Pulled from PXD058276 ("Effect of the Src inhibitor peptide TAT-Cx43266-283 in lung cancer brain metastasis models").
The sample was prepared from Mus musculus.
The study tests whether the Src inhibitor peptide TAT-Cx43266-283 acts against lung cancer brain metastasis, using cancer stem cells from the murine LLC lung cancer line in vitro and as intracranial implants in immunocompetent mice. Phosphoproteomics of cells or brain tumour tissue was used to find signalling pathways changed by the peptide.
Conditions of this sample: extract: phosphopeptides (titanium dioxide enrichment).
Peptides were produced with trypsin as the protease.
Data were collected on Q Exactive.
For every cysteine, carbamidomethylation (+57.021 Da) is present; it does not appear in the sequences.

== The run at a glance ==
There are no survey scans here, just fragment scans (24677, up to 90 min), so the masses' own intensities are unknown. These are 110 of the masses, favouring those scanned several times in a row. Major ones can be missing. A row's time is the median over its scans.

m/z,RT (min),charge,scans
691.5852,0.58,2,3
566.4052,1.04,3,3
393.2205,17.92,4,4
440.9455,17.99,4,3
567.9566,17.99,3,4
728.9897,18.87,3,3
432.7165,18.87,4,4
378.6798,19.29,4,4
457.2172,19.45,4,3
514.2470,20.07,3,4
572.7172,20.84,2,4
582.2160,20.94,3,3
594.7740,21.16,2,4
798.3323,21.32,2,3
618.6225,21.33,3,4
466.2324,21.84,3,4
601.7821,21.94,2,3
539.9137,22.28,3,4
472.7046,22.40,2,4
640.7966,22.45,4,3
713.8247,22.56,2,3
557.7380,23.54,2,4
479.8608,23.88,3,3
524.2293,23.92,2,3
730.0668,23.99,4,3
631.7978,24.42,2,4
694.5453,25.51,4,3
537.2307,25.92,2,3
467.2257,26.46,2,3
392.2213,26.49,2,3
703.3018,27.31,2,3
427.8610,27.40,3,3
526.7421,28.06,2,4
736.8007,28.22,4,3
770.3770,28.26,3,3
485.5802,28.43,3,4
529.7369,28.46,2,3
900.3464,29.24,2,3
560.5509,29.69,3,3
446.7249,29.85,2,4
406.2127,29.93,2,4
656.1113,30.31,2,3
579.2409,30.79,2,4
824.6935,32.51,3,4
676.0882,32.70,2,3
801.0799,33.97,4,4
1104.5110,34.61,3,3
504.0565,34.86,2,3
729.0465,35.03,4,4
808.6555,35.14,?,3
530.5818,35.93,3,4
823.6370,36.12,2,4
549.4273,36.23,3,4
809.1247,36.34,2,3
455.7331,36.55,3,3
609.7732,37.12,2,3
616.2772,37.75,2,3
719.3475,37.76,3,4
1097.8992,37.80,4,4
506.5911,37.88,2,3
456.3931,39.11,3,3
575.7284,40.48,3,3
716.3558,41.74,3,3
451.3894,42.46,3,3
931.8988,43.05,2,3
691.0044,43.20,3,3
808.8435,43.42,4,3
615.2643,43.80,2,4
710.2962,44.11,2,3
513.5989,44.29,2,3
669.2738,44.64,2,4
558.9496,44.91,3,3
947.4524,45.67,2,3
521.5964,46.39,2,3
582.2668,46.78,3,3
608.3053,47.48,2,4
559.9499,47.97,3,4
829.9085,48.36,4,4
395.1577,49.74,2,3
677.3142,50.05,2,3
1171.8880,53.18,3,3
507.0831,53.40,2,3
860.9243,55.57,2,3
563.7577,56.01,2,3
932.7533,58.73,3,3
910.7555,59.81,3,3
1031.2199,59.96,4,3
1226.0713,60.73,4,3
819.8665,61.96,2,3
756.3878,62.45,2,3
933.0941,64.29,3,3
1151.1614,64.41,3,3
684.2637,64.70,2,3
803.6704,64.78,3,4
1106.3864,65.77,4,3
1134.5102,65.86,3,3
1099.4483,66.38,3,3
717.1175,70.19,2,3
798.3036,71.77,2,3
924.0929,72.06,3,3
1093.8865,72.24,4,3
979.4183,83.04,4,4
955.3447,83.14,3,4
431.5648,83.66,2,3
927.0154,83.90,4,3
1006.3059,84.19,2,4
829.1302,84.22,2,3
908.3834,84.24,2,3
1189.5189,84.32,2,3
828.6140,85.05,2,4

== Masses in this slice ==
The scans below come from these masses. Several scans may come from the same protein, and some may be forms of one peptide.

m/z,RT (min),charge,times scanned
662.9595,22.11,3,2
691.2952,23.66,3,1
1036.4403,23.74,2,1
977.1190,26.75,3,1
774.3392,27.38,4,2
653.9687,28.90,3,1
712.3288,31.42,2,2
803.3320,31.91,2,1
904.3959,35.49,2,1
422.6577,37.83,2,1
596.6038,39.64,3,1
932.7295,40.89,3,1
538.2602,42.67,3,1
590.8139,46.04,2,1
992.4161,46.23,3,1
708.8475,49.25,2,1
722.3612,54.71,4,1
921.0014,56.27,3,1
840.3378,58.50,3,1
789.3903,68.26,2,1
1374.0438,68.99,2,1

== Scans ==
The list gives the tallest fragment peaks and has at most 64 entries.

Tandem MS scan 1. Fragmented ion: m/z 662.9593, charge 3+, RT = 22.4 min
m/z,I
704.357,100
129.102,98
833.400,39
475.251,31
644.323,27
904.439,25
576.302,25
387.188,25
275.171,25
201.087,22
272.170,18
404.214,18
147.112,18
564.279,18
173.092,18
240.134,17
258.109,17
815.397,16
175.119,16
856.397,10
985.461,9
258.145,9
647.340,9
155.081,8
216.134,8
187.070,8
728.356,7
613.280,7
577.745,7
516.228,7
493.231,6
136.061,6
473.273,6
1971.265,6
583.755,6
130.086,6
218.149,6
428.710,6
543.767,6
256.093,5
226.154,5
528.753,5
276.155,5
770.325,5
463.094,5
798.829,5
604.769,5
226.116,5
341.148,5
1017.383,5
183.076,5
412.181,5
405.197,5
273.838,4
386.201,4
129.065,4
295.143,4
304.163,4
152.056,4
Peak identities:
- 129.065: internal-GA
- 129.102: y1-H2O
- 130.086: y1-NH3
- 147.112: y1
- 155.081: internal-AT-H2O
- 173.092: internal-AT
- 183.076: internal-AE-H2O
- 187.070: internal-GE
- 201.087: internal-AE
- 216.134: b2
- 218.149: y2
- 258.109: internal-EGA
- 258.145: y3-NH3
- 275.171: y3
- 386.201: y4-H2O
- 387.188: y4-NH3
- 404.214: y4
- 428.710: b9-H3PO4²⁺
- 473.273: b4
- 475.251: y5
- 493.231: b10-H3PO4²⁺
- 528.753: b11-H3PO4²⁺
- 543.767: y12-H2O²⁺
- 576.302: y6
- 577.745: b11²⁺
- 647.340: y7
- 704.357: y8
- 728.356: b7-H3PO4
- 815.397: y9-H2O
- 833.400: y9
- 904.439: y10
- 985.461: b10-H3PO4
Putative peptide: SKKES(+79.97)GEGAEAEGATAEGAK
How sure: 98%
Runners-up: none in contention
From: Myristoylated alanine-rich C-kinase substrate (Marcks, P26645)

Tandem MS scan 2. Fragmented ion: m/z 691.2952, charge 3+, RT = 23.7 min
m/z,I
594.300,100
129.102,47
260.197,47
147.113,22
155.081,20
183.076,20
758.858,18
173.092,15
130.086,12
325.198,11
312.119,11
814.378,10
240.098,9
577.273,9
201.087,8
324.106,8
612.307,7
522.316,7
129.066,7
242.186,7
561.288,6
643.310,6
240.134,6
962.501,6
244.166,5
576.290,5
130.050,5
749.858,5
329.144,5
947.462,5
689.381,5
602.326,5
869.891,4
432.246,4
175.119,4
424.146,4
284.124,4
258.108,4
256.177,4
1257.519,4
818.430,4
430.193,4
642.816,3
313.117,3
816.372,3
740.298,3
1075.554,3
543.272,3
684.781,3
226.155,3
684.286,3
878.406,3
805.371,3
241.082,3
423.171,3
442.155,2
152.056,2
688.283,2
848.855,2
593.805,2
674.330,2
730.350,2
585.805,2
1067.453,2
Peak identities:
- 129.102: y1-H2O
- 130.086: y1-NH3
- 147.113: y1
- 173.092: a2
- 183.076: b2-H2O
- 201.087: b2
- 240.098: internal-EQ-H2O
- 242.186: y2-H2O
- 258.108: internal-EQ
- 260.197: y2
- 312.119: b3-H2O
- 329.144: internal-AEQ
- 430.193: internal-KEGD
- 432.246: y4
- 543.272: y5-H2O
- 561.288: y5
- 593.805: y10-H2O²⁺
- 689.381: y6
- 730.350: y13-H3PO4²⁺
- 758.858: y14-H3PO4²⁺
- 818.430: y7
- 947.462: y8
- 1075.554: y9
Putative peptide: EAEQGS(+79.97)GEEKEEKEGDLK
How sure: 99%
Runners-up: none in contention
From: ATP-binding cassette sub-family F member 1 (Abcf1, Q6P542)

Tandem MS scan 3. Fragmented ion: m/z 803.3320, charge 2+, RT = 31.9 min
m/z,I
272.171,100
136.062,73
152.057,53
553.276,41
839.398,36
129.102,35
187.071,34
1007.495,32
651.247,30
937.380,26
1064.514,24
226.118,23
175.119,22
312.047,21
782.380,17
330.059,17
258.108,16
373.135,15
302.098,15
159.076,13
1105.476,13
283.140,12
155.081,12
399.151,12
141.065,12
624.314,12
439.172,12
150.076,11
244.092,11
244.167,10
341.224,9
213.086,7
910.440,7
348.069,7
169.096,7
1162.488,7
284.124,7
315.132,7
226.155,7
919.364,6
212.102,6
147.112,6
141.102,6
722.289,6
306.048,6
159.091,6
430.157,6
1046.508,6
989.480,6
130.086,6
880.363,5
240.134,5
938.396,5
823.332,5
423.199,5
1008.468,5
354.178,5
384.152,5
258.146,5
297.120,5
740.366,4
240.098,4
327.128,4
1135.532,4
Peak identities:
- 141.102: internal-PA-CO
- 155.081: internal-GP
- 159.076: a2
- 169.096: internal-PA
- 175.119: y1
- 187.071: b2
- 213.086: internal-PD
- 226.118: internal-AGP
- 240.098: b3-H2O
- 244.092: internal-DAG
- 258.108: b3
- 272.171: y2
- 283.140: internal-GPAG
- 284.124: internal-APD
- 302.098: internal-DAD
- 315.132: internal-ADAG
- 373.135: b4
- 439.172: y3
- 553.276: y5-H3PO4
- 624.314: y6-H3PO4
- 651.247: y5
- 722.289: y6
- 782.380: y8-H3PO4
- 823.332: y7
- 839.398: y9-H3PO4
- 880.363: y8
- 910.440: y10-H3PO4
- 919.364: y9-H2O
- 937.380: y9
- 1007.495: y11-H3PO4
- 1064.514: y12-H3PO4
- 1105.476: y11
- 1135.532: y13-H3PO4
- 1162.488: y12
Putative peptide: ADADAGPAGGTAPDS(+79.97)PR
How sure: 99%
Runners-up: none in contention
From: Cytohesin-2 (Cyth2, A0A991EQU8)

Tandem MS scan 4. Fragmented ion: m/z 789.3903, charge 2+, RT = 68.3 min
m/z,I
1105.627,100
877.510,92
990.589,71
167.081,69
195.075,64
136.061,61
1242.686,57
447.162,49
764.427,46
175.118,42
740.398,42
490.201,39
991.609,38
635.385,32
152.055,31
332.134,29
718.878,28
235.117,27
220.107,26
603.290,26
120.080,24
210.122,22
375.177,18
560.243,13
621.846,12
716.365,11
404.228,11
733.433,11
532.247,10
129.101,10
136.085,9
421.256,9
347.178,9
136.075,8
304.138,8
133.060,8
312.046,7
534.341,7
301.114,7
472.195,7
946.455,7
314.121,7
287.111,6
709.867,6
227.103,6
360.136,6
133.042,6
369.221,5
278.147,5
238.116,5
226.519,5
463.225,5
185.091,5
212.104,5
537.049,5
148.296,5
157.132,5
Peak identities:
- 120.080: immonium F
- 175.118: y1
- 235.117: internal-PH
- 238.116: b3-H3PO4
- 375.177: b4-H3PO4
- 404.228: y3-NH3
- 421.256: y3
- 463.225: internal-PHDI
- 472.195: b8²⁺
- 490.201: b5-H3PO4
- 534.341: y4
- 603.290: b6-H3PO4
- 621.846: y10²⁺
- 635.385: y5
- 716.365: b7-H3PO4
- 740.398: p-H3PO4²⁺
- 764.427: y6
- 877.510: y7
- 946.455: b9-H3PO4
- 990.589: y8
- 1105.627: y9
- 1242.686: y10
Putative peptide: AS(+79.97)PHDILETIFVR
How sure: 99%
Runners-up: none in contention
From: Autophagy-related protein 13 (Atg13, Q91YI1)

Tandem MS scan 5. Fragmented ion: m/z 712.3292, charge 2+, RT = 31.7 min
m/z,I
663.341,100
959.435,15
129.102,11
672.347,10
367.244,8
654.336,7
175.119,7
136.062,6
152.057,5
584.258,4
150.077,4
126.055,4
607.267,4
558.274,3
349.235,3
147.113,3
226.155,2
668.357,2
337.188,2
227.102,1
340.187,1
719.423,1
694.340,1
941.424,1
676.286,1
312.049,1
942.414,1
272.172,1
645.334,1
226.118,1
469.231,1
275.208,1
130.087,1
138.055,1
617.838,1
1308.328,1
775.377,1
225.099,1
Peak identities:
- 175.119: y1
- 349.235: b3-H2O
- 367.244: b3
- 558.274: y10-H3PO4²⁺
- 607.267: y5
- 663.341: p-H3PO4²⁺
- 676.286: y6-H3PO4
- 719.423: b7-H3PO4
- 959.435: y9-H3PO4
Putative peptide: IPRPSVS(+79.97)QGCSR
How sure: 70%
Runners-up: IPRPS(+79.97)VSQGCSR (confidence 10%); IPRPSVSQGCS(+79.97)R (confidence 10%)
Too few site-determining ions to place the modification firmly.
From: CLIP-associating protein 2 (Clasp2, Q8BRT1)

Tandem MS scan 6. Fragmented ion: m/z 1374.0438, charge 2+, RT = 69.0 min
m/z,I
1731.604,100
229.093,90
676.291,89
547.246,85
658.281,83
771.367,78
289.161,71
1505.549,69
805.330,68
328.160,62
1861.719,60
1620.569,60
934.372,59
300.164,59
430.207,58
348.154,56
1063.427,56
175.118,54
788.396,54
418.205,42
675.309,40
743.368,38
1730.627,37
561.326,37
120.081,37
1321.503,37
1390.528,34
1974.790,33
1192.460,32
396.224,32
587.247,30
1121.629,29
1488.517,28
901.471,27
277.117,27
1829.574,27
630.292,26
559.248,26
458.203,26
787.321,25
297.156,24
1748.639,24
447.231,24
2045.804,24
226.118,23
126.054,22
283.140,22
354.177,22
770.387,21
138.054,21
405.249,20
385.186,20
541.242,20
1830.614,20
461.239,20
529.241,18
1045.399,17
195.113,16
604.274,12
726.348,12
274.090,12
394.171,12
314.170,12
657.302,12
Peak identities:
- 120.081: immonium F
- 175.118: y1
- 229.093: b3
- 277.117: internal-FE
- 289.161: y2
- 300.164: a4
- 314.170: internal-EAL
- 328.160: b4
- 348.154: internal-FEA
- 418.205: y3
- 458.203: b5-NH3
- 461.239: internal-FEAL
- 529.241: y4-H2O
- 547.246: y4
- 587.247: b6-NH3
- 604.274: b6
- 657.302: b7-H2O
- 658.281: b7-NH3
- 675.309: b7
- 676.291: y5
- 770.387: b8-H2O
- 771.367: b8-NH3
- 787.321: y6-H2O
- 788.396: b8
- 805.330: y6
- 901.471: b9
- 934.372: y7
- 1045.399: y8-H2O
- 1063.427: y8
- 1192.460: y9
- 1321.503: y10
- 1390.528: y11-H3PO4
- 1488.517: y11
- 1505.549: y12-H3PO4
- 1620.569: y13-H3PO4
- 1748.639: y14-H3PO4
- 1829.574: y14-NH3
- 1861.719: y15-H3PO4
- 1974.790: y16-H3PO4
Putative peptide: GGNVFEALIQDDS(+79.97)EEEEEEEENR
How sure: 99%
Runners-up: none in contention
From: ATP-binding cassette sub-family F member 1 (Abcf1, Q6P542)

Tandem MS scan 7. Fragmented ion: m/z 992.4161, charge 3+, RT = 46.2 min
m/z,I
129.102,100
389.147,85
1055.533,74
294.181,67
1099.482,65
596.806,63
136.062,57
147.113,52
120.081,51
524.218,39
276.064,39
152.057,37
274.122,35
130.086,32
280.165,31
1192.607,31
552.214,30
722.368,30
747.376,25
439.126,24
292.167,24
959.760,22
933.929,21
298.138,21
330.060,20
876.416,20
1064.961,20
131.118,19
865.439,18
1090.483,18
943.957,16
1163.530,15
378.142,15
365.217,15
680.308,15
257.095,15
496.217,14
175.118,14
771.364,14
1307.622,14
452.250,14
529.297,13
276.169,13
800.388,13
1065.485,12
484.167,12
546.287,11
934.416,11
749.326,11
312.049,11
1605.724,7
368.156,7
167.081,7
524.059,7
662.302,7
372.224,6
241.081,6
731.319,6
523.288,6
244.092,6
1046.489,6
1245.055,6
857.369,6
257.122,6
Peak identities:
- 120.081: immonium F
- 129.102: y1-H2O
- 130.086: y1-NH3
- 147.113: y1
- 274.122: b2
- 276.064: internal-CD
- 276.169: y2-H2O
- 292.167: internal-YK
- 294.181: y2
- 365.217: y3
- 389.147: b3
- 439.126: internal-CDY
- 452.250: y4
- 523.288: y5
- 524.218: a4
- 552.214: b4
- 596.806: y12²⁺
- 662.302: b5-H2O
- 680.308: b5
- 747.376: y15²⁺
- 749.326: b6-H3PO4
- 865.439: y9
- 876.416: y17²⁺
- 933.929: y18²⁺
- 959.760: p-H3PO4³⁺
- 1064.961: y20²⁺
- 1099.482: y21-H3PO4²⁺
- 1163.530: y22-H3PO4²⁺
- 1192.607: y12
- 1245.055: y23-H3PO4²⁺
- 1307.622: y13
Putative peptide: ICDYKS(+79.97)FDDEESVDGNRPSSAASAFK
How sure: 99%
Runners-up: none in contention
From: CLIP-associating protein 2 (Clasp2, Q8BRT1)

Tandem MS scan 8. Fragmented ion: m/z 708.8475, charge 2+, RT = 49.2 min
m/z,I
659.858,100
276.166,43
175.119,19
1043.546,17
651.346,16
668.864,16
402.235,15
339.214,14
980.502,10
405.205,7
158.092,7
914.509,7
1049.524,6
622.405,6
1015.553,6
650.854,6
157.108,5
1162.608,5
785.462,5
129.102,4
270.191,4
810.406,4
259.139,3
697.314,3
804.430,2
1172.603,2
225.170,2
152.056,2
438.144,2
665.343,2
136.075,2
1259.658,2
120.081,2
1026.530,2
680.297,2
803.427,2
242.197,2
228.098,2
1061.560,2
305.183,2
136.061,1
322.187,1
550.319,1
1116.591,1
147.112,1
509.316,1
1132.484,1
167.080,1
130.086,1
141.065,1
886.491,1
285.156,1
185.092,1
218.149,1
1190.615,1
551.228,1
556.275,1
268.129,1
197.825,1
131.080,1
Peak identities:
- 136.075: immonium Y
- 157.108: y1-H2O
- 158.092: y1-NH3
- 175.119: y1
- 242.197: a2
- 259.139: y2-NH3
- 270.191: b2
- 276.166: y2
- 339.214: b3-H3PO4
- 405.205: y3
- 509.316: b5-H3PO4
- 622.405: b6-H3PO4
- 659.858: p-H3PO4²⁺
- 680.297: y5-NH3
- 697.314: y5
- 785.462: b7-H3PO4
- 810.406: y6
- 914.509: b8-H3PO4
- 980.502: y8
- 1043.546: b9-H3PO4
- 1049.524: y9-H3PO4
- 1162.608: y10-H3PO4
Putative peptide: RIS(+79.97)GLIYEETR
How sure: 99%
Runners-up: none in contention
From: Histone H4 (H4c1, P62806)

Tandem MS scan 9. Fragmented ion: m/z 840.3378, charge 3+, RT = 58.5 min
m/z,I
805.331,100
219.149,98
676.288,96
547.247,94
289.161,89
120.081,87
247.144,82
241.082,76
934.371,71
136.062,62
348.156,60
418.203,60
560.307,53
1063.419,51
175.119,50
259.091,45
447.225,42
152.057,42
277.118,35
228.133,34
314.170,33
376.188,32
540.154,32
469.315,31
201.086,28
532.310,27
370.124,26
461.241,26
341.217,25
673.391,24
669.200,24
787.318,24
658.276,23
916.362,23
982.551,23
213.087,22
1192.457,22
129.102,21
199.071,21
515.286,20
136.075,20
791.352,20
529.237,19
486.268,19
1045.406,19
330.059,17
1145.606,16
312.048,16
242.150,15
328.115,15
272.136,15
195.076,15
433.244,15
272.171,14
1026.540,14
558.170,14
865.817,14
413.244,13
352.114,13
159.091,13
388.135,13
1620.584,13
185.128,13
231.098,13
Relative to scan 6, the neutral mass is about 228.08 Da lighter. Shared peaks include that scan's y2, y3, y4, y5, y6, y7, y8 and y9. Shifted by that mass: scan 6's b6 to 376.188 (b3 here), b7 to 447.225 (b4 here), b8 to 560.307 (b5 here), b9 to 673.391 (b6 here).
Peak identities:
- 120.081: immonium F
- 175.119: y1
- 185.128: internal-AL
- 201.086: internal-EA
- 219.149: a2
- 231.098: internal-EE-CO
- 241.082: internal-EE-H2O
- 242.150: internal-IQ
- 247.144: b2
- 259.091: internal-EE
- 272.136: y2-NH3
- 277.118: internal-FE
- 289.161: y2
- 314.170: internal-EAL
- 348.156: internal-FEA
- 370.124: internal-EEE-H2O
- 376.188: b3
- 388.135: internal-EEE
- 418.203: y3
- 447.225: b4
- 461.241: internal-FEAL
- 529.237: y4-H2O
- 532.310: a5
- 547.247: y4
- 560.307: b5
- 658.276: y5-H2O
- 673.391: b6
- 676.288: y5
- 787.318: y6-H2O
- 805.331: y6
- 916.362: y7-H2O
- 934.371: y7
- 1045.406: y8-H2O
- 1063.419: y8
- 1192.457: y9
- 1620.584: y13-H3PO4
Putative peptide: VFEALIQDDS(+79.97)EEEEEEEENR
How sure: 99%
Runners-up: none in contention
From: ATP-binding cassette sub-family F member 1 (Abcf1, Q6P542)

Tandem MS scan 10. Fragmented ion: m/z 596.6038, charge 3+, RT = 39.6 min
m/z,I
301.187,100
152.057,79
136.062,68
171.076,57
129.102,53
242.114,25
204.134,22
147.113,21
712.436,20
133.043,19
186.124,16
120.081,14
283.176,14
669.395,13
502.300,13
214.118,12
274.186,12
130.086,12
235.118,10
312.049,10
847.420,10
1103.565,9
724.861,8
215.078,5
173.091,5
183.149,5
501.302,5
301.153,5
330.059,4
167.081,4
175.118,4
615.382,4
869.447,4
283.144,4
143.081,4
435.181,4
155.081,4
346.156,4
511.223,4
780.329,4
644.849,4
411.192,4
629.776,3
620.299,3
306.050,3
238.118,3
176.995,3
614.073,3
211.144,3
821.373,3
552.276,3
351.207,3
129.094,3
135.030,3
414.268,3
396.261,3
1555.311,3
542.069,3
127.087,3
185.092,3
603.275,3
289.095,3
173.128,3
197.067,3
Peak identities:
- 127.087: internal-PG-CO
- 129.102: y1-H2O
- 130.086: y1-NH3
- 133.043: immonium C(cam)
- 143.081: a2
- 147.113: y1
- 155.081: internal-PG
- 171.076: b2
- 183.149: internal-LP-CO
- 186.124: y2-H2O
- 204.134: y2
- 211.144: internal-LP
- 214.118: a3
- 235.118: internal-PH
- 242.114: b3
- 283.176: y3-H2O
- 289.095: internal-GAC
- 301.187: y3
- 346.156: internal-CGK
- 396.261: y4-H2O
- 411.192: b8²⁺
- 414.268: y4
- 501.302: y5
- 511.223: b10-H3PO4²⁺
- 644.849: y13-H3PO4²⁺
- 669.395: y7
- 724.861: y14-H3PO4²⁺
- 821.373: b8
- 869.447: y9-H3PO4
- 1103.565: y11-H3PO4
Putative peptide: (+42.01)-AGACGKPHMS(+79.97)PASLPGK
How sure: 99%
Runners-up: none in contention
From: Ribosome biogenesis protein BOP1 (Bop1, P97452)

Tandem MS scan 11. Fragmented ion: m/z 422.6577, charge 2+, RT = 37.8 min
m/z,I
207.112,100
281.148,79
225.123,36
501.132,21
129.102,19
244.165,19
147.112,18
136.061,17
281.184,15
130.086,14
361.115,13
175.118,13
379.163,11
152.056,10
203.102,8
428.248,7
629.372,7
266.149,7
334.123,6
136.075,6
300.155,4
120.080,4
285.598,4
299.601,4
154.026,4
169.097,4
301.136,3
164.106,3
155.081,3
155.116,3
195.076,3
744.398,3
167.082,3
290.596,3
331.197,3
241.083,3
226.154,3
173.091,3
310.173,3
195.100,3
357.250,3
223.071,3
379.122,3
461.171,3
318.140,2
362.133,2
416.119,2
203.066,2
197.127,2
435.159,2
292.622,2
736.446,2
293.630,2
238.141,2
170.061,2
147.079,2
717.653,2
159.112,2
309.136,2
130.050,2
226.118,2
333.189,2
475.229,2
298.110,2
Peak identities: -
Putative peptide: no peptide assigned

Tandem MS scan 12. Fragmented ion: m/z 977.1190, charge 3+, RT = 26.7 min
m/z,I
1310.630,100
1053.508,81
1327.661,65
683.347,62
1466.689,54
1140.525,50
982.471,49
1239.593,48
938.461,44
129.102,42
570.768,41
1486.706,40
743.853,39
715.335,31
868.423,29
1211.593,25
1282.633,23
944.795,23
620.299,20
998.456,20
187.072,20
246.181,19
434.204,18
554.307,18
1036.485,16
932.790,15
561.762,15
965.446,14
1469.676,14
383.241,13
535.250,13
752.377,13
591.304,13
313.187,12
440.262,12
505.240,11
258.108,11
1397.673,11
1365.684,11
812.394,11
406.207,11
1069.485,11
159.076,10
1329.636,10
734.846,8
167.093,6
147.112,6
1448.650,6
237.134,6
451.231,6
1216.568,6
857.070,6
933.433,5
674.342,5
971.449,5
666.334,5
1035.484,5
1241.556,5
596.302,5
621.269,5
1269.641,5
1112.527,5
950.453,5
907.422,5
Peak identities:
- 129.102: y1-H2O
- 147.112: y1
- 159.076: a2
- 187.072: b2
- 237.134: internal-HV
- 246.181: y2
- 258.108: b3
- 313.187: internal-PSK
- 383.241: y3
- 406.207: y7²⁺
- 440.262: y4
- 535.250: b11²⁺
- 554.307: y5
- 561.762: b12-H2O²⁺
- 570.768: b12²⁺
- 591.304: y11²⁺
- 620.299: b13²⁺
- 674.342: y13-H2O²⁺
- 683.347: y6
- 715.335: b7
- 812.394: b8
- 868.423: y8
- 965.446: y9-NH3
- 971.449: p-NH3³⁺
- 982.471: y9
- 998.456: b10
- 1035.484: y10-H2O
- 1036.485: y10-NH3
- 1053.508: y10
- 1069.485: b11
- 1112.527: a12
- 1140.525: b12
- 1211.593: a13
- 1239.593: b13
- 1282.633: a14
- 1310.630: b14
- 1365.684: y13
- 1397.673: b15
- 1466.689: b16-H3PO4
Putative peptide: GEATAERPGEAAVASS(+79.97)PSKANGQENGHVK
How sure: 85%
Runners-up: GEATAERPGEAAVASSPS(+79.97)KANGQENGHVK (confidence 10%)
Too few site-determining ions to place the modification firmly.
From: Myristoylated alanine-rich C-kinase substrate (Marcks, P26645)

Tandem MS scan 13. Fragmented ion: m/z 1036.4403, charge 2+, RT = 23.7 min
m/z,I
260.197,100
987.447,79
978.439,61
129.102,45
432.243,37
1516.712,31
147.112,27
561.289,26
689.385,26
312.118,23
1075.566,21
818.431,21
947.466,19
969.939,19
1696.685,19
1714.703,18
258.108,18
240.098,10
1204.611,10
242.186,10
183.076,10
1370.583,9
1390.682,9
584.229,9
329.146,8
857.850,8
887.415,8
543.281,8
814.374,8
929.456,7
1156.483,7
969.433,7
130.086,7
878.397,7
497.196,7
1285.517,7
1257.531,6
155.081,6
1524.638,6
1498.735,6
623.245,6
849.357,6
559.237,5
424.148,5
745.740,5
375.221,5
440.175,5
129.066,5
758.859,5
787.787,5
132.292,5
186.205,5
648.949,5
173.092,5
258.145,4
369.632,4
Same neutral mass as scan 2, in a different charge state and at about the same time. The peaks in common include that scan's y1, y2, y4, y5, y6, y7, y8 and y9.
Peak identities:
- 129.102: y1-H2O
- 130.086: y1-NH3
- 147.112: y1
- 173.092: a2
- 183.076: b2-H2O
- 240.098: internal-EQ-H2O
- 242.186: y2-H2O
- 258.108: internal-EQ
- 258.145: internal-EK
- 260.197: y2
- 312.118: b3-H2O
- 329.146: internal-AEQ
- 375.221: y3
- 432.243: y4
- 440.175: b4-H2O
- 497.196: b5-H2O
- 543.281: y5-H2O
- 561.289: y5
- 584.229: b6-H3PO4
- 689.385: y6
- 758.859: y14-H3PO4²⁺
- 818.431: y7
- 857.850: b16-H3PO4²⁺
- 887.415: y16-H3PO4²⁺
- 929.456: y8-H2O
- 947.466: y8
- 987.447: p-H3PO4²⁺
- 1075.566: y9
- 1156.483: b11-H3PO4
- 1204.611: y10
- 1285.517: b12-H3PO4
- 1390.682: y12
- 1516.712: y14-H3PO4
- 1714.703: b16-H3PO4
Putative peptide: EAEQGS(+79.97)GEEKEEKEGDLK
How sure: 99%
Runners-up: none in contention
From: ATP-binding cassette sub-family F member 1 (Abcf1, Q6P542)

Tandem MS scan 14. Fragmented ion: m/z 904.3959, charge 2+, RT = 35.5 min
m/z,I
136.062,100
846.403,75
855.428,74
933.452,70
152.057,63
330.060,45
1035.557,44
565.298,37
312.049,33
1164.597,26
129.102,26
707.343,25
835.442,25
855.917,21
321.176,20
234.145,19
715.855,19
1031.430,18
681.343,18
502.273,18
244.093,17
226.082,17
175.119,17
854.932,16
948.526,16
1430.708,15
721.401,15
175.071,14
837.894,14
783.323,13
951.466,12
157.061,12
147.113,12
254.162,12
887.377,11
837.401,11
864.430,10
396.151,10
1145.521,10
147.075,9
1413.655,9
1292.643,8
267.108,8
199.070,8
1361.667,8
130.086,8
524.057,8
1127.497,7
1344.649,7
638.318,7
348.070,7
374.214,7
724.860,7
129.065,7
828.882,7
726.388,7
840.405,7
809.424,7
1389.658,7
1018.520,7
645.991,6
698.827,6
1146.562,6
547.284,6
Peak identities:
- 129.102: y1-H2O
- 130.086: y1-NH3
- 147.075: a2
- 147.113: y1
- 157.061: b2-H2O
- 175.071: b2
- 234.145: y2
- 244.093: b3-H2O
- 321.176: y3
- 547.284: y5-H2O
- 565.298: y5
- 638.318: y11-NH3²⁺
- 681.343: y12-H3PO4²⁺
- 721.401: y6
- 724.860: y13-H3PO4²⁺
- 835.442: y7
- 948.526: y8
- 1035.557: y9
- 1145.521: b11-H3PO4
- 1164.597: y10
Putative peptide: SSSSS(+79.97)QESLNRPFSSK
How sure: 95%
Runners-up: none in contention
From: CLIP-associating protein 2 (Clasp2, Q8BRT1)

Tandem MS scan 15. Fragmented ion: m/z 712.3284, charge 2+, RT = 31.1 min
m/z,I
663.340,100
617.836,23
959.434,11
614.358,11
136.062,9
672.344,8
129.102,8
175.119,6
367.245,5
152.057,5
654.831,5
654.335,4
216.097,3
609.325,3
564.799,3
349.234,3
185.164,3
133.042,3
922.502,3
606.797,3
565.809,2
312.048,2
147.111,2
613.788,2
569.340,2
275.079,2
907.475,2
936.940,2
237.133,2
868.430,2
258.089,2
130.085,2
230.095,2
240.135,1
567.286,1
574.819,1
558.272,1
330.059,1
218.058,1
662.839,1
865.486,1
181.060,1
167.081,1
Peak identities:
- 133.042: immonium C(cam)
- 175.119: y1
- 216.097: internal-SQ
- 218.058: internal-GC
- 349.234: b3-H2O
- 367.245: b3
- 558.272: y10-H3PO4²⁺
- 606.797: y11-H3PO4²⁺
- 663.340: p-H3PO4²⁺
- 865.486: b8
- 922.502: b9
- 959.434: y9-H3PO4
Putative peptide: IPRPSVSQGCS(+79.97)R
How sure: 95%
Runners-up: none in contention
From: CLIP-associating protein 2 (Clasp2, Q8BRT1)

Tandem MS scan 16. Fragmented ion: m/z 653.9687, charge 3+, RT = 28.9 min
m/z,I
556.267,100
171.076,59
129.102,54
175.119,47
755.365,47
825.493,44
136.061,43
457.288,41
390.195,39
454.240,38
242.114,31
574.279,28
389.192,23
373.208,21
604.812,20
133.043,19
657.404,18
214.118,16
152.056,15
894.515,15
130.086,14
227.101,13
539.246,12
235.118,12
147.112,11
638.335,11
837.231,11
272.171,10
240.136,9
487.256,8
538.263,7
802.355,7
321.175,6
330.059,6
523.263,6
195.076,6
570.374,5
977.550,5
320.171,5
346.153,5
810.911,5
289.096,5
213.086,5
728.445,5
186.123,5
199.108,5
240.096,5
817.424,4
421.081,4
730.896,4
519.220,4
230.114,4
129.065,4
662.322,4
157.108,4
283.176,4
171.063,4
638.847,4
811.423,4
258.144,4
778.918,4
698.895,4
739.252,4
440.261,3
Peak identities:
- 133.043: immonium C(cam)
- 157.108: y1-H2O
- 171.076: b2
- 175.119: y1
- 214.118: a3
- 242.114: b3
- 283.176: internal-GKP
- 289.096: internal-GAC
- 346.153: internal-CGK
- 440.261: y4-NH3
- 457.288: y4
- 519.220: b10-H3PO4²⁺
- 570.374: y5
- 638.335: y12-H3PO4²⁺
- 657.404: y6
- 728.445: y7
- 730.896: y14-H3PO4²⁺
- 810.911: y15-H3PO4²⁺
- 825.493: y8
- 894.515: y9-H3PO4
Putative peptide: (+42.01)-AGACGKPHM(+15.99)S(+79.97)PASLPGKR
How sure: 99%
Runners-up: none in contention
From: Ribosome biogenesis protein BOP1 (Bop1, P97452)

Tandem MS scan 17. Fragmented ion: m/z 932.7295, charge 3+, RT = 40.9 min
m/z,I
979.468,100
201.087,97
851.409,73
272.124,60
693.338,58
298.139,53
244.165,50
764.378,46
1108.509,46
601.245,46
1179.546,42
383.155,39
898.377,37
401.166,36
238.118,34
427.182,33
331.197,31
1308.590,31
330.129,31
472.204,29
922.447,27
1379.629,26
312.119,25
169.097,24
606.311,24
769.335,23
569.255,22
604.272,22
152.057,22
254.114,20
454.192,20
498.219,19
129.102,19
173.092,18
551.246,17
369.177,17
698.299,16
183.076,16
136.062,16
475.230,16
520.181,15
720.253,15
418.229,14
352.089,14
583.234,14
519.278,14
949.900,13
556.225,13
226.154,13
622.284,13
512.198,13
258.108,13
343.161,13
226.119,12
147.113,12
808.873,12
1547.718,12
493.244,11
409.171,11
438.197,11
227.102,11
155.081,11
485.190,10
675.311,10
Peak identities:
- 129.102: y1-H2O
- 147.113: y1
- 169.097: internal-PA
- 173.092: a2
- 183.076: b2-H2O
- 201.087: b2
- 226.154: y2-H2O
- 227.102: internal-EP
- 244.165: y2
- 254.114: b3-H2O
- 258.108: internal-AEG
- 272.124: b3
- 298.139: internal-AEP
- 312.119: internal-EAE-H2O
- 330.129: internal-EAE
- 331.197: y3
- 343.161: internal-AAEA
- 352.089: internal-PSS(+79.97)
- 369.177: internal-AEPA
- 383.155: b4-H2O
- 401.166: b4
- 418.229: y4
- 427.182: internal-EAEP
- 454.192: b5-H2O
- 472.204: b5
- 519.278: y5
- 520.181: internal-PSS(+79.97)PA
- 569.255: internal-PAAEAE
- 583.234: b6-H2O
- 601.245: b6
- 606.311: y6
- 693.338: y7
- 698.299: b7
- 764.378: y8
- 769.335: b8
- 808.873: y18-H3PO4²⁺
- 851.409: y9
- 898.377: b9
- 922.447: y10
- 949.900: y20²⁺
- 979.468: y11
- 1108.509: y12
- 1179.546: y13
- 1308.590: y14
- 1379.629: y15
- 1547.718: y17
Putative peptide: EAAEAEPAEPSS(+79.97)PAAEAEGASASSTSSPK
How sure: 95%
Runners-up: none in contention
From: Myristoylated alanine-rich C-kinase substrate (Marcks, P26645)

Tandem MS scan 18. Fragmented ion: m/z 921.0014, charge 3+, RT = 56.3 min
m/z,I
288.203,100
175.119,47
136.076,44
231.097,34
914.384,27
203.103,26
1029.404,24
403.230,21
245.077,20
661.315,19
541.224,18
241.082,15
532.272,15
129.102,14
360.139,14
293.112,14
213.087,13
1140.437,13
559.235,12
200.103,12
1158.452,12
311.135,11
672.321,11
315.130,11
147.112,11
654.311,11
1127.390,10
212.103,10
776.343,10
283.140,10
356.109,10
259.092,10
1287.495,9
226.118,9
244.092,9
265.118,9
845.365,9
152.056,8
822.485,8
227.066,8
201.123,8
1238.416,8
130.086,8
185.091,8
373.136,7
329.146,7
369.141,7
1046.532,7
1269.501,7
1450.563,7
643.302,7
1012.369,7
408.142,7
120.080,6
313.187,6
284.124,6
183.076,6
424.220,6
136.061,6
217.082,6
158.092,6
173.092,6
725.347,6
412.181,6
Peak identities:
- 136.076: immonium Y
- 158.092: y1-NH3
- 175.119: y1
- 200.103: internal-AQ
- 203.103: a2
- 213.087: b2-H2O
- 217.082: internal-DE-CO
- 227.066: internal-DE-H2O
- 231.097: b2
- 241.082: internal-EE-H2O
- 244.092: internal-QD
- 245.077: internal-DE
- 259.092: internal-EE
- 265.118: internal-EY-CO
- 288.203: y2
- 293.112: internal-EY
- 313.187: internal-LAQ
- 315.130: internal-AQD
- 329.146: internal-EAGA
- 360.139: b3
- 373.136: internal-QDE
- 403.230: y3
- 408.142: internal-DEY
- 532.272: y4
- 541.224: b6-H2O
- 559.235: b6
- 643.302: y5-H2O
- 654.311: b7-H2O
- 661.315: y5
- 672.321: b7
- 725.347: b8-H2O
- 776.343: y6
- 845.365: y7-H3PO4
- 1012.369: y8-H3PO4
- 1127.390: y9-H3PO4
Putative peptide: TEEAGALAQDEYEEDS(+79.97)S(+79.97)DEEDIR
How sure: 99%
Runners-up: none in contention
From: Ribosome biogenesis protein BOP1 (Bop1, P97452)

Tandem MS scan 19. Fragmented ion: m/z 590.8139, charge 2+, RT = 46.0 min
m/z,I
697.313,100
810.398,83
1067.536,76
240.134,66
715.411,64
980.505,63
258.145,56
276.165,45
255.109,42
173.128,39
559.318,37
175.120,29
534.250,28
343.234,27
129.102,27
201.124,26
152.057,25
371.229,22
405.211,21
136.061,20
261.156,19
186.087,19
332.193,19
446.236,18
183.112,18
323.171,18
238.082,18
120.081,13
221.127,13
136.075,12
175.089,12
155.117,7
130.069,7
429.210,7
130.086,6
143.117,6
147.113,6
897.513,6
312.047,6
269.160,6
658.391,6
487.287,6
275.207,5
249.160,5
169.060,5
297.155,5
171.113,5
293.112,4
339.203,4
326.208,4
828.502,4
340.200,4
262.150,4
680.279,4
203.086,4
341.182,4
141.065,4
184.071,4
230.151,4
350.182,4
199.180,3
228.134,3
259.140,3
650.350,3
Compared with scan 8, this peptide measures about 236.07 Da lighter. Shared peaks include that scan's y1, y2, y3, y5, y6 and y8.
Peak identities:
- 136.075: immonium Y
- 143.117: internal-GL-CO
- 171.113: internal-GL
- 173.128: a2
- 175.120: y1
- 183.112: b2-H2O
- 201.124: b2
- 230.151: a3
- 240.134: b3-H2O
- 258.145: b3
- 259.140: y2-NH3
- 276.165: y2
- 293.112: internal-YE
- 343.234: a4
- 371.229: b4
- 405.211: y3
- 534.250: y4
- 680.279: y5-NH3
- 697.313: y5
- 810.398: y6
- 980.505: y8
- 1067.536: y9
Putative peptide: ISGLIYEETR
How sure: 99%
Runners-up: none in contention
From: Histone H4 (H4c1, P62806)

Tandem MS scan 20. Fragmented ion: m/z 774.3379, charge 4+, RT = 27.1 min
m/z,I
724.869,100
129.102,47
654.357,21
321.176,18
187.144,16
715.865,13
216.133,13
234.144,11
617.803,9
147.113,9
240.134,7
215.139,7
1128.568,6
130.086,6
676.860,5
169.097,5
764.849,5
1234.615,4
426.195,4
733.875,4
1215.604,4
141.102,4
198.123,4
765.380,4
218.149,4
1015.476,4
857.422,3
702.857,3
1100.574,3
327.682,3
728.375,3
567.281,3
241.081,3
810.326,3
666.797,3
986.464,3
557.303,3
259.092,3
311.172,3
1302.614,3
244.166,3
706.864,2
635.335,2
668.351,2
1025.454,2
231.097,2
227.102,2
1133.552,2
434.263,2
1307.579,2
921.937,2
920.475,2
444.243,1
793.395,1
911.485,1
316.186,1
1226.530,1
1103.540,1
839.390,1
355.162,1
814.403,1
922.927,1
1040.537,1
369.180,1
Peak identities:
- 129.102: y1-H2O
- 130.086: y1-NH3
- 147.113: y1
- 198.123: b2-H2O
- 216.133: b2
- 327.682: y6²⁺
- 557.303: y5
- 654.357: y6
- 728.375: y13²⁺
- 765.380: y7-H2O
- 839.390: b9-H3PO4
- 857.422: y15²⁺
- 911.485: y8
- 921.937: y16²⁺
- 986.464: y17²⁺
- 1025.454: b11-H3PO4
- 1040.537: y9
Putative peptide: SKPAAADS(+79.97)EGEEEEEDTAKEKEPPQQGK
How sure: 85%
Runners-up: S(+79.97)KPAAADSEGEEEEEDTAKEKEPPQQGK (confidence 5%)
Too few site-determining ions to place the modification firmly.
From: ATP-binding cassette sub-family F member 1 (Abcf1, Q6P542)

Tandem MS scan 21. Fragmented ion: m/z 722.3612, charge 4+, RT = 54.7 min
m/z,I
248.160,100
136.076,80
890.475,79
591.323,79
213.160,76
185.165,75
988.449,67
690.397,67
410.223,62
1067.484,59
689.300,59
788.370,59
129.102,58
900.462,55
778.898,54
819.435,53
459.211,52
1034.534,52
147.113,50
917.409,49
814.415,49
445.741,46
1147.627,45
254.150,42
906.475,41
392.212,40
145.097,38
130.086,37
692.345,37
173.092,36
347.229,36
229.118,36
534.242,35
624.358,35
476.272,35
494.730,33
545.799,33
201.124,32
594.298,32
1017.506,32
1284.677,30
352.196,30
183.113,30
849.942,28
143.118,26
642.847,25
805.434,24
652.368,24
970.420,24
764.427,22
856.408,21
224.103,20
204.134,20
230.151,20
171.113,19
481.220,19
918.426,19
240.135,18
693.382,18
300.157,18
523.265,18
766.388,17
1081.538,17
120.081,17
Peak identities:
- 129.102: y1-H2O
- 130.086: y1-NH3
- 143.118: internal-AV-CO
- 145.097: internal-TA-CO
- 147.113: y1
- 171.113: internal-AV
- 173.092: internal-TA
- 183.113: internal-VT-H2O
- 201.124: internal-VT
- 224.103: b3-H3PO4
- 229.118: internal-VE
- 230.151: y2-H2O
- 240.135: internal-PAA
- 248.160: y2
- 300.157: internal-AVE
- 347.229: y3
- 352.196: b4-H3PO4
- 410.223: b9-H3PO4²⁺
- 445.741: b10-H3PO4²⁺
- 459.211: b9²⁺
- 476.272: y4
- 494.730: b10²⁺
- 545.799: b12-H3PO4²⁺
- 591.323: b7-H3PO4
- 642.847: y11²⁺
- 689.300: b7
- 690.397: b8-H3PO4
- 692.345: y6
- 778.898: y14²⁺
- 788.370: b8
- 805.434: y7
- 814.415: y15²⁺
- 819.435: b9-H3PO4
- 849.942: y16²⁺
- 890.475: b10-H3PO4
- 900.462: y17²⁺
- 906.475: y8
- 917.409: b9
- 988.449: b10
- 1017.506: y9-NH3
- 1034.534: y9
- 1147.627: y10
- 1284.677: y11
Putative peptide: GS(+79.97)PKPAAVEAVTAAGSQHIQTLTDEVTK
How sure: 99%
Runners-up: none in contention
From: Methionine--tRNA ligase, cytoplasmic (Mars1, Q68FL6)

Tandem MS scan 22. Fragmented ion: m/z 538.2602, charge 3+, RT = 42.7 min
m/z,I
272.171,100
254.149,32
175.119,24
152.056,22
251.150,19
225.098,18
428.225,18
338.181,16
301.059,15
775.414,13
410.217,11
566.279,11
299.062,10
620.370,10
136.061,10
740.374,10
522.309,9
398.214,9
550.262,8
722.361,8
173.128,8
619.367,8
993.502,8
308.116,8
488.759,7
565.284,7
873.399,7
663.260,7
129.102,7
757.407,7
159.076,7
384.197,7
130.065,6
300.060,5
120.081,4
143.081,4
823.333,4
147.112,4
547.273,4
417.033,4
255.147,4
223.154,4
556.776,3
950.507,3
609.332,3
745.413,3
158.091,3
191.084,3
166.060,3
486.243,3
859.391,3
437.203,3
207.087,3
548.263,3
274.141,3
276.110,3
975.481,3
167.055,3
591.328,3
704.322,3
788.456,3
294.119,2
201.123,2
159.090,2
Peak identities:
- 158.091: y1-NH3
- 159.076: b2
- 173.128: internal-SL-CO
- 175.119: y1
- 201.123: internal-SL
- 207.087: internal-HS-H2O
- 223.154: internal-LH-CO
- 225.098: internal-HS
- 251.150: internal-LH
- 254.149: b3-H2O
- 255.147: y2-NH3
- 272.171: y2
- 338.181: internal-LHS
- 410.217: b8-H2O²⁺
- 428.225: y4-H3PO4
- 437.203: y7²⁺
- 522.309: b5
- 565.284: y5-H3PO4
- 591.328: b6-H2O
- 609.332: b6
- 663.260: y5
- 722.361: b7-H2O
- 740.374: b7
- 775.414: y7-H3PO4
- 873.399: y7
- 950.507: b9
- 993.502: y9-H3PO4
Putative peptide: ASLLHSMPLHSS(+79.97)PR
How sure: 95%
Runners-up: ASLLHSMPLHS(+79.97)SPR (confidence 5%)
Too few site-determining ions to place the modification firmly.
From: CLIP-associating protein 2 (Clasp2, Q8BRT1)

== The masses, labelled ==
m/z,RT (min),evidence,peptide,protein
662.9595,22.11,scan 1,SKKES(+79.97)GEGAEAEGATAEGAK,Marcks
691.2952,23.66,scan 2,EAEQGS(+79.97)GEEKEEKEGDLK,Abcf1
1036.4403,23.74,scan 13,EAEQGS(+79.97)GEEKEEKEGDLK,Abcf1
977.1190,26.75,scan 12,GEATAERPGEAAVASS(+79.97)PSKANGQENGHVK (site uncertain),Marcks
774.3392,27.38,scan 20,SKPAAADS(+79.97)EGEEEEEDTAKEKEPPQQGK (site uncertain),Abcf1
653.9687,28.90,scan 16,(+42.01)-AGACGKPHM(+15.99)S(+79.97)PASLPGKR,Bop1
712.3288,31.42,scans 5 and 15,IPRPSVSQGCS(+79.97)R,Clasp2
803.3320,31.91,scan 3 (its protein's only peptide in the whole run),ADADAGPAGGTAPDS(+79.97)PR,Cyth2 (rests on one peptide)
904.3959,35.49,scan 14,SSSSS(+79.97)QESLNRPFSSK,Clasp2
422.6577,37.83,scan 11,unknown,-
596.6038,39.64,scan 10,(+42.01)-AGACGKPHMS(+79.97)PASLPGK,Bop1
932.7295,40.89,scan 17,EAAEAEPAEPSS(+79.97)PAAEAEGASASSTSSPK,Marcks
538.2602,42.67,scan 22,ASLLHSMPLHSS(+79.97)PR (site uncertain),Clasp2
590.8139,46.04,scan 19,ISGLIYEETR,H4c1
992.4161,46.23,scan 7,ICDYKS(+79.97)FDDEESVDGNRPSSAASAFK,Clasp2
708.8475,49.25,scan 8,RIS(+79.97)GLIYEETR,H4c1
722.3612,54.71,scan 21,GS(+79.97)PKPAAVEAVTAAGSQHIQTLTDEVTK,Mars1
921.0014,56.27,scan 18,TEEAGALAQDEYEEDS(+79.97)S(+79.97)DEEDIR,Bop1
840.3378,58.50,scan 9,VFEALIQDDS(+79.97)EEEEEEEENR,Abcf1
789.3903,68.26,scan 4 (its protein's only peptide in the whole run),AS(+79.97)PHDILETIFVR,Atg13 (rests on one peptide)
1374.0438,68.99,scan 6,GGNVFEALIQDDS(+79.97)EEEEEEEENR,Abcf1

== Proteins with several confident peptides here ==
- Scans 1, 12 and 17: 3 peptides of Myristoylated alanine-rich C-kinase substrate (Marcks, P26645). These scans cover residues 12-40, 102-130 and 167-186 of its 309 residues.
- Scans 2, 6, 9, 13 and 20: 4 peptides of ATP-binding cassette sub-family F member 1 (Abcf1, Q6P542). These scans cover residues 126-148, 187-214 and 220-237 of its 837 residues.
- Scans 5, 7, 14, 15 and 22: 4 peptides of CLIP-associating protein 2 (Clasp2, Q8BRT1). These scans cover residues 9-34, 329-344, 525-536 and 994-1007 of its 1286 residues.
- Scans 8 and 19: 2 peptides of Histone H4 (H4c1, P62806). These scans cover residues 46-56 of its 103 residues.
- Scans 10, 16 and 18: 3 peptides of Ribosome biogenesis protein BOP1 (Bop1, P97452). These scans cover residues 2-19 and 97-119 of its 732 residues.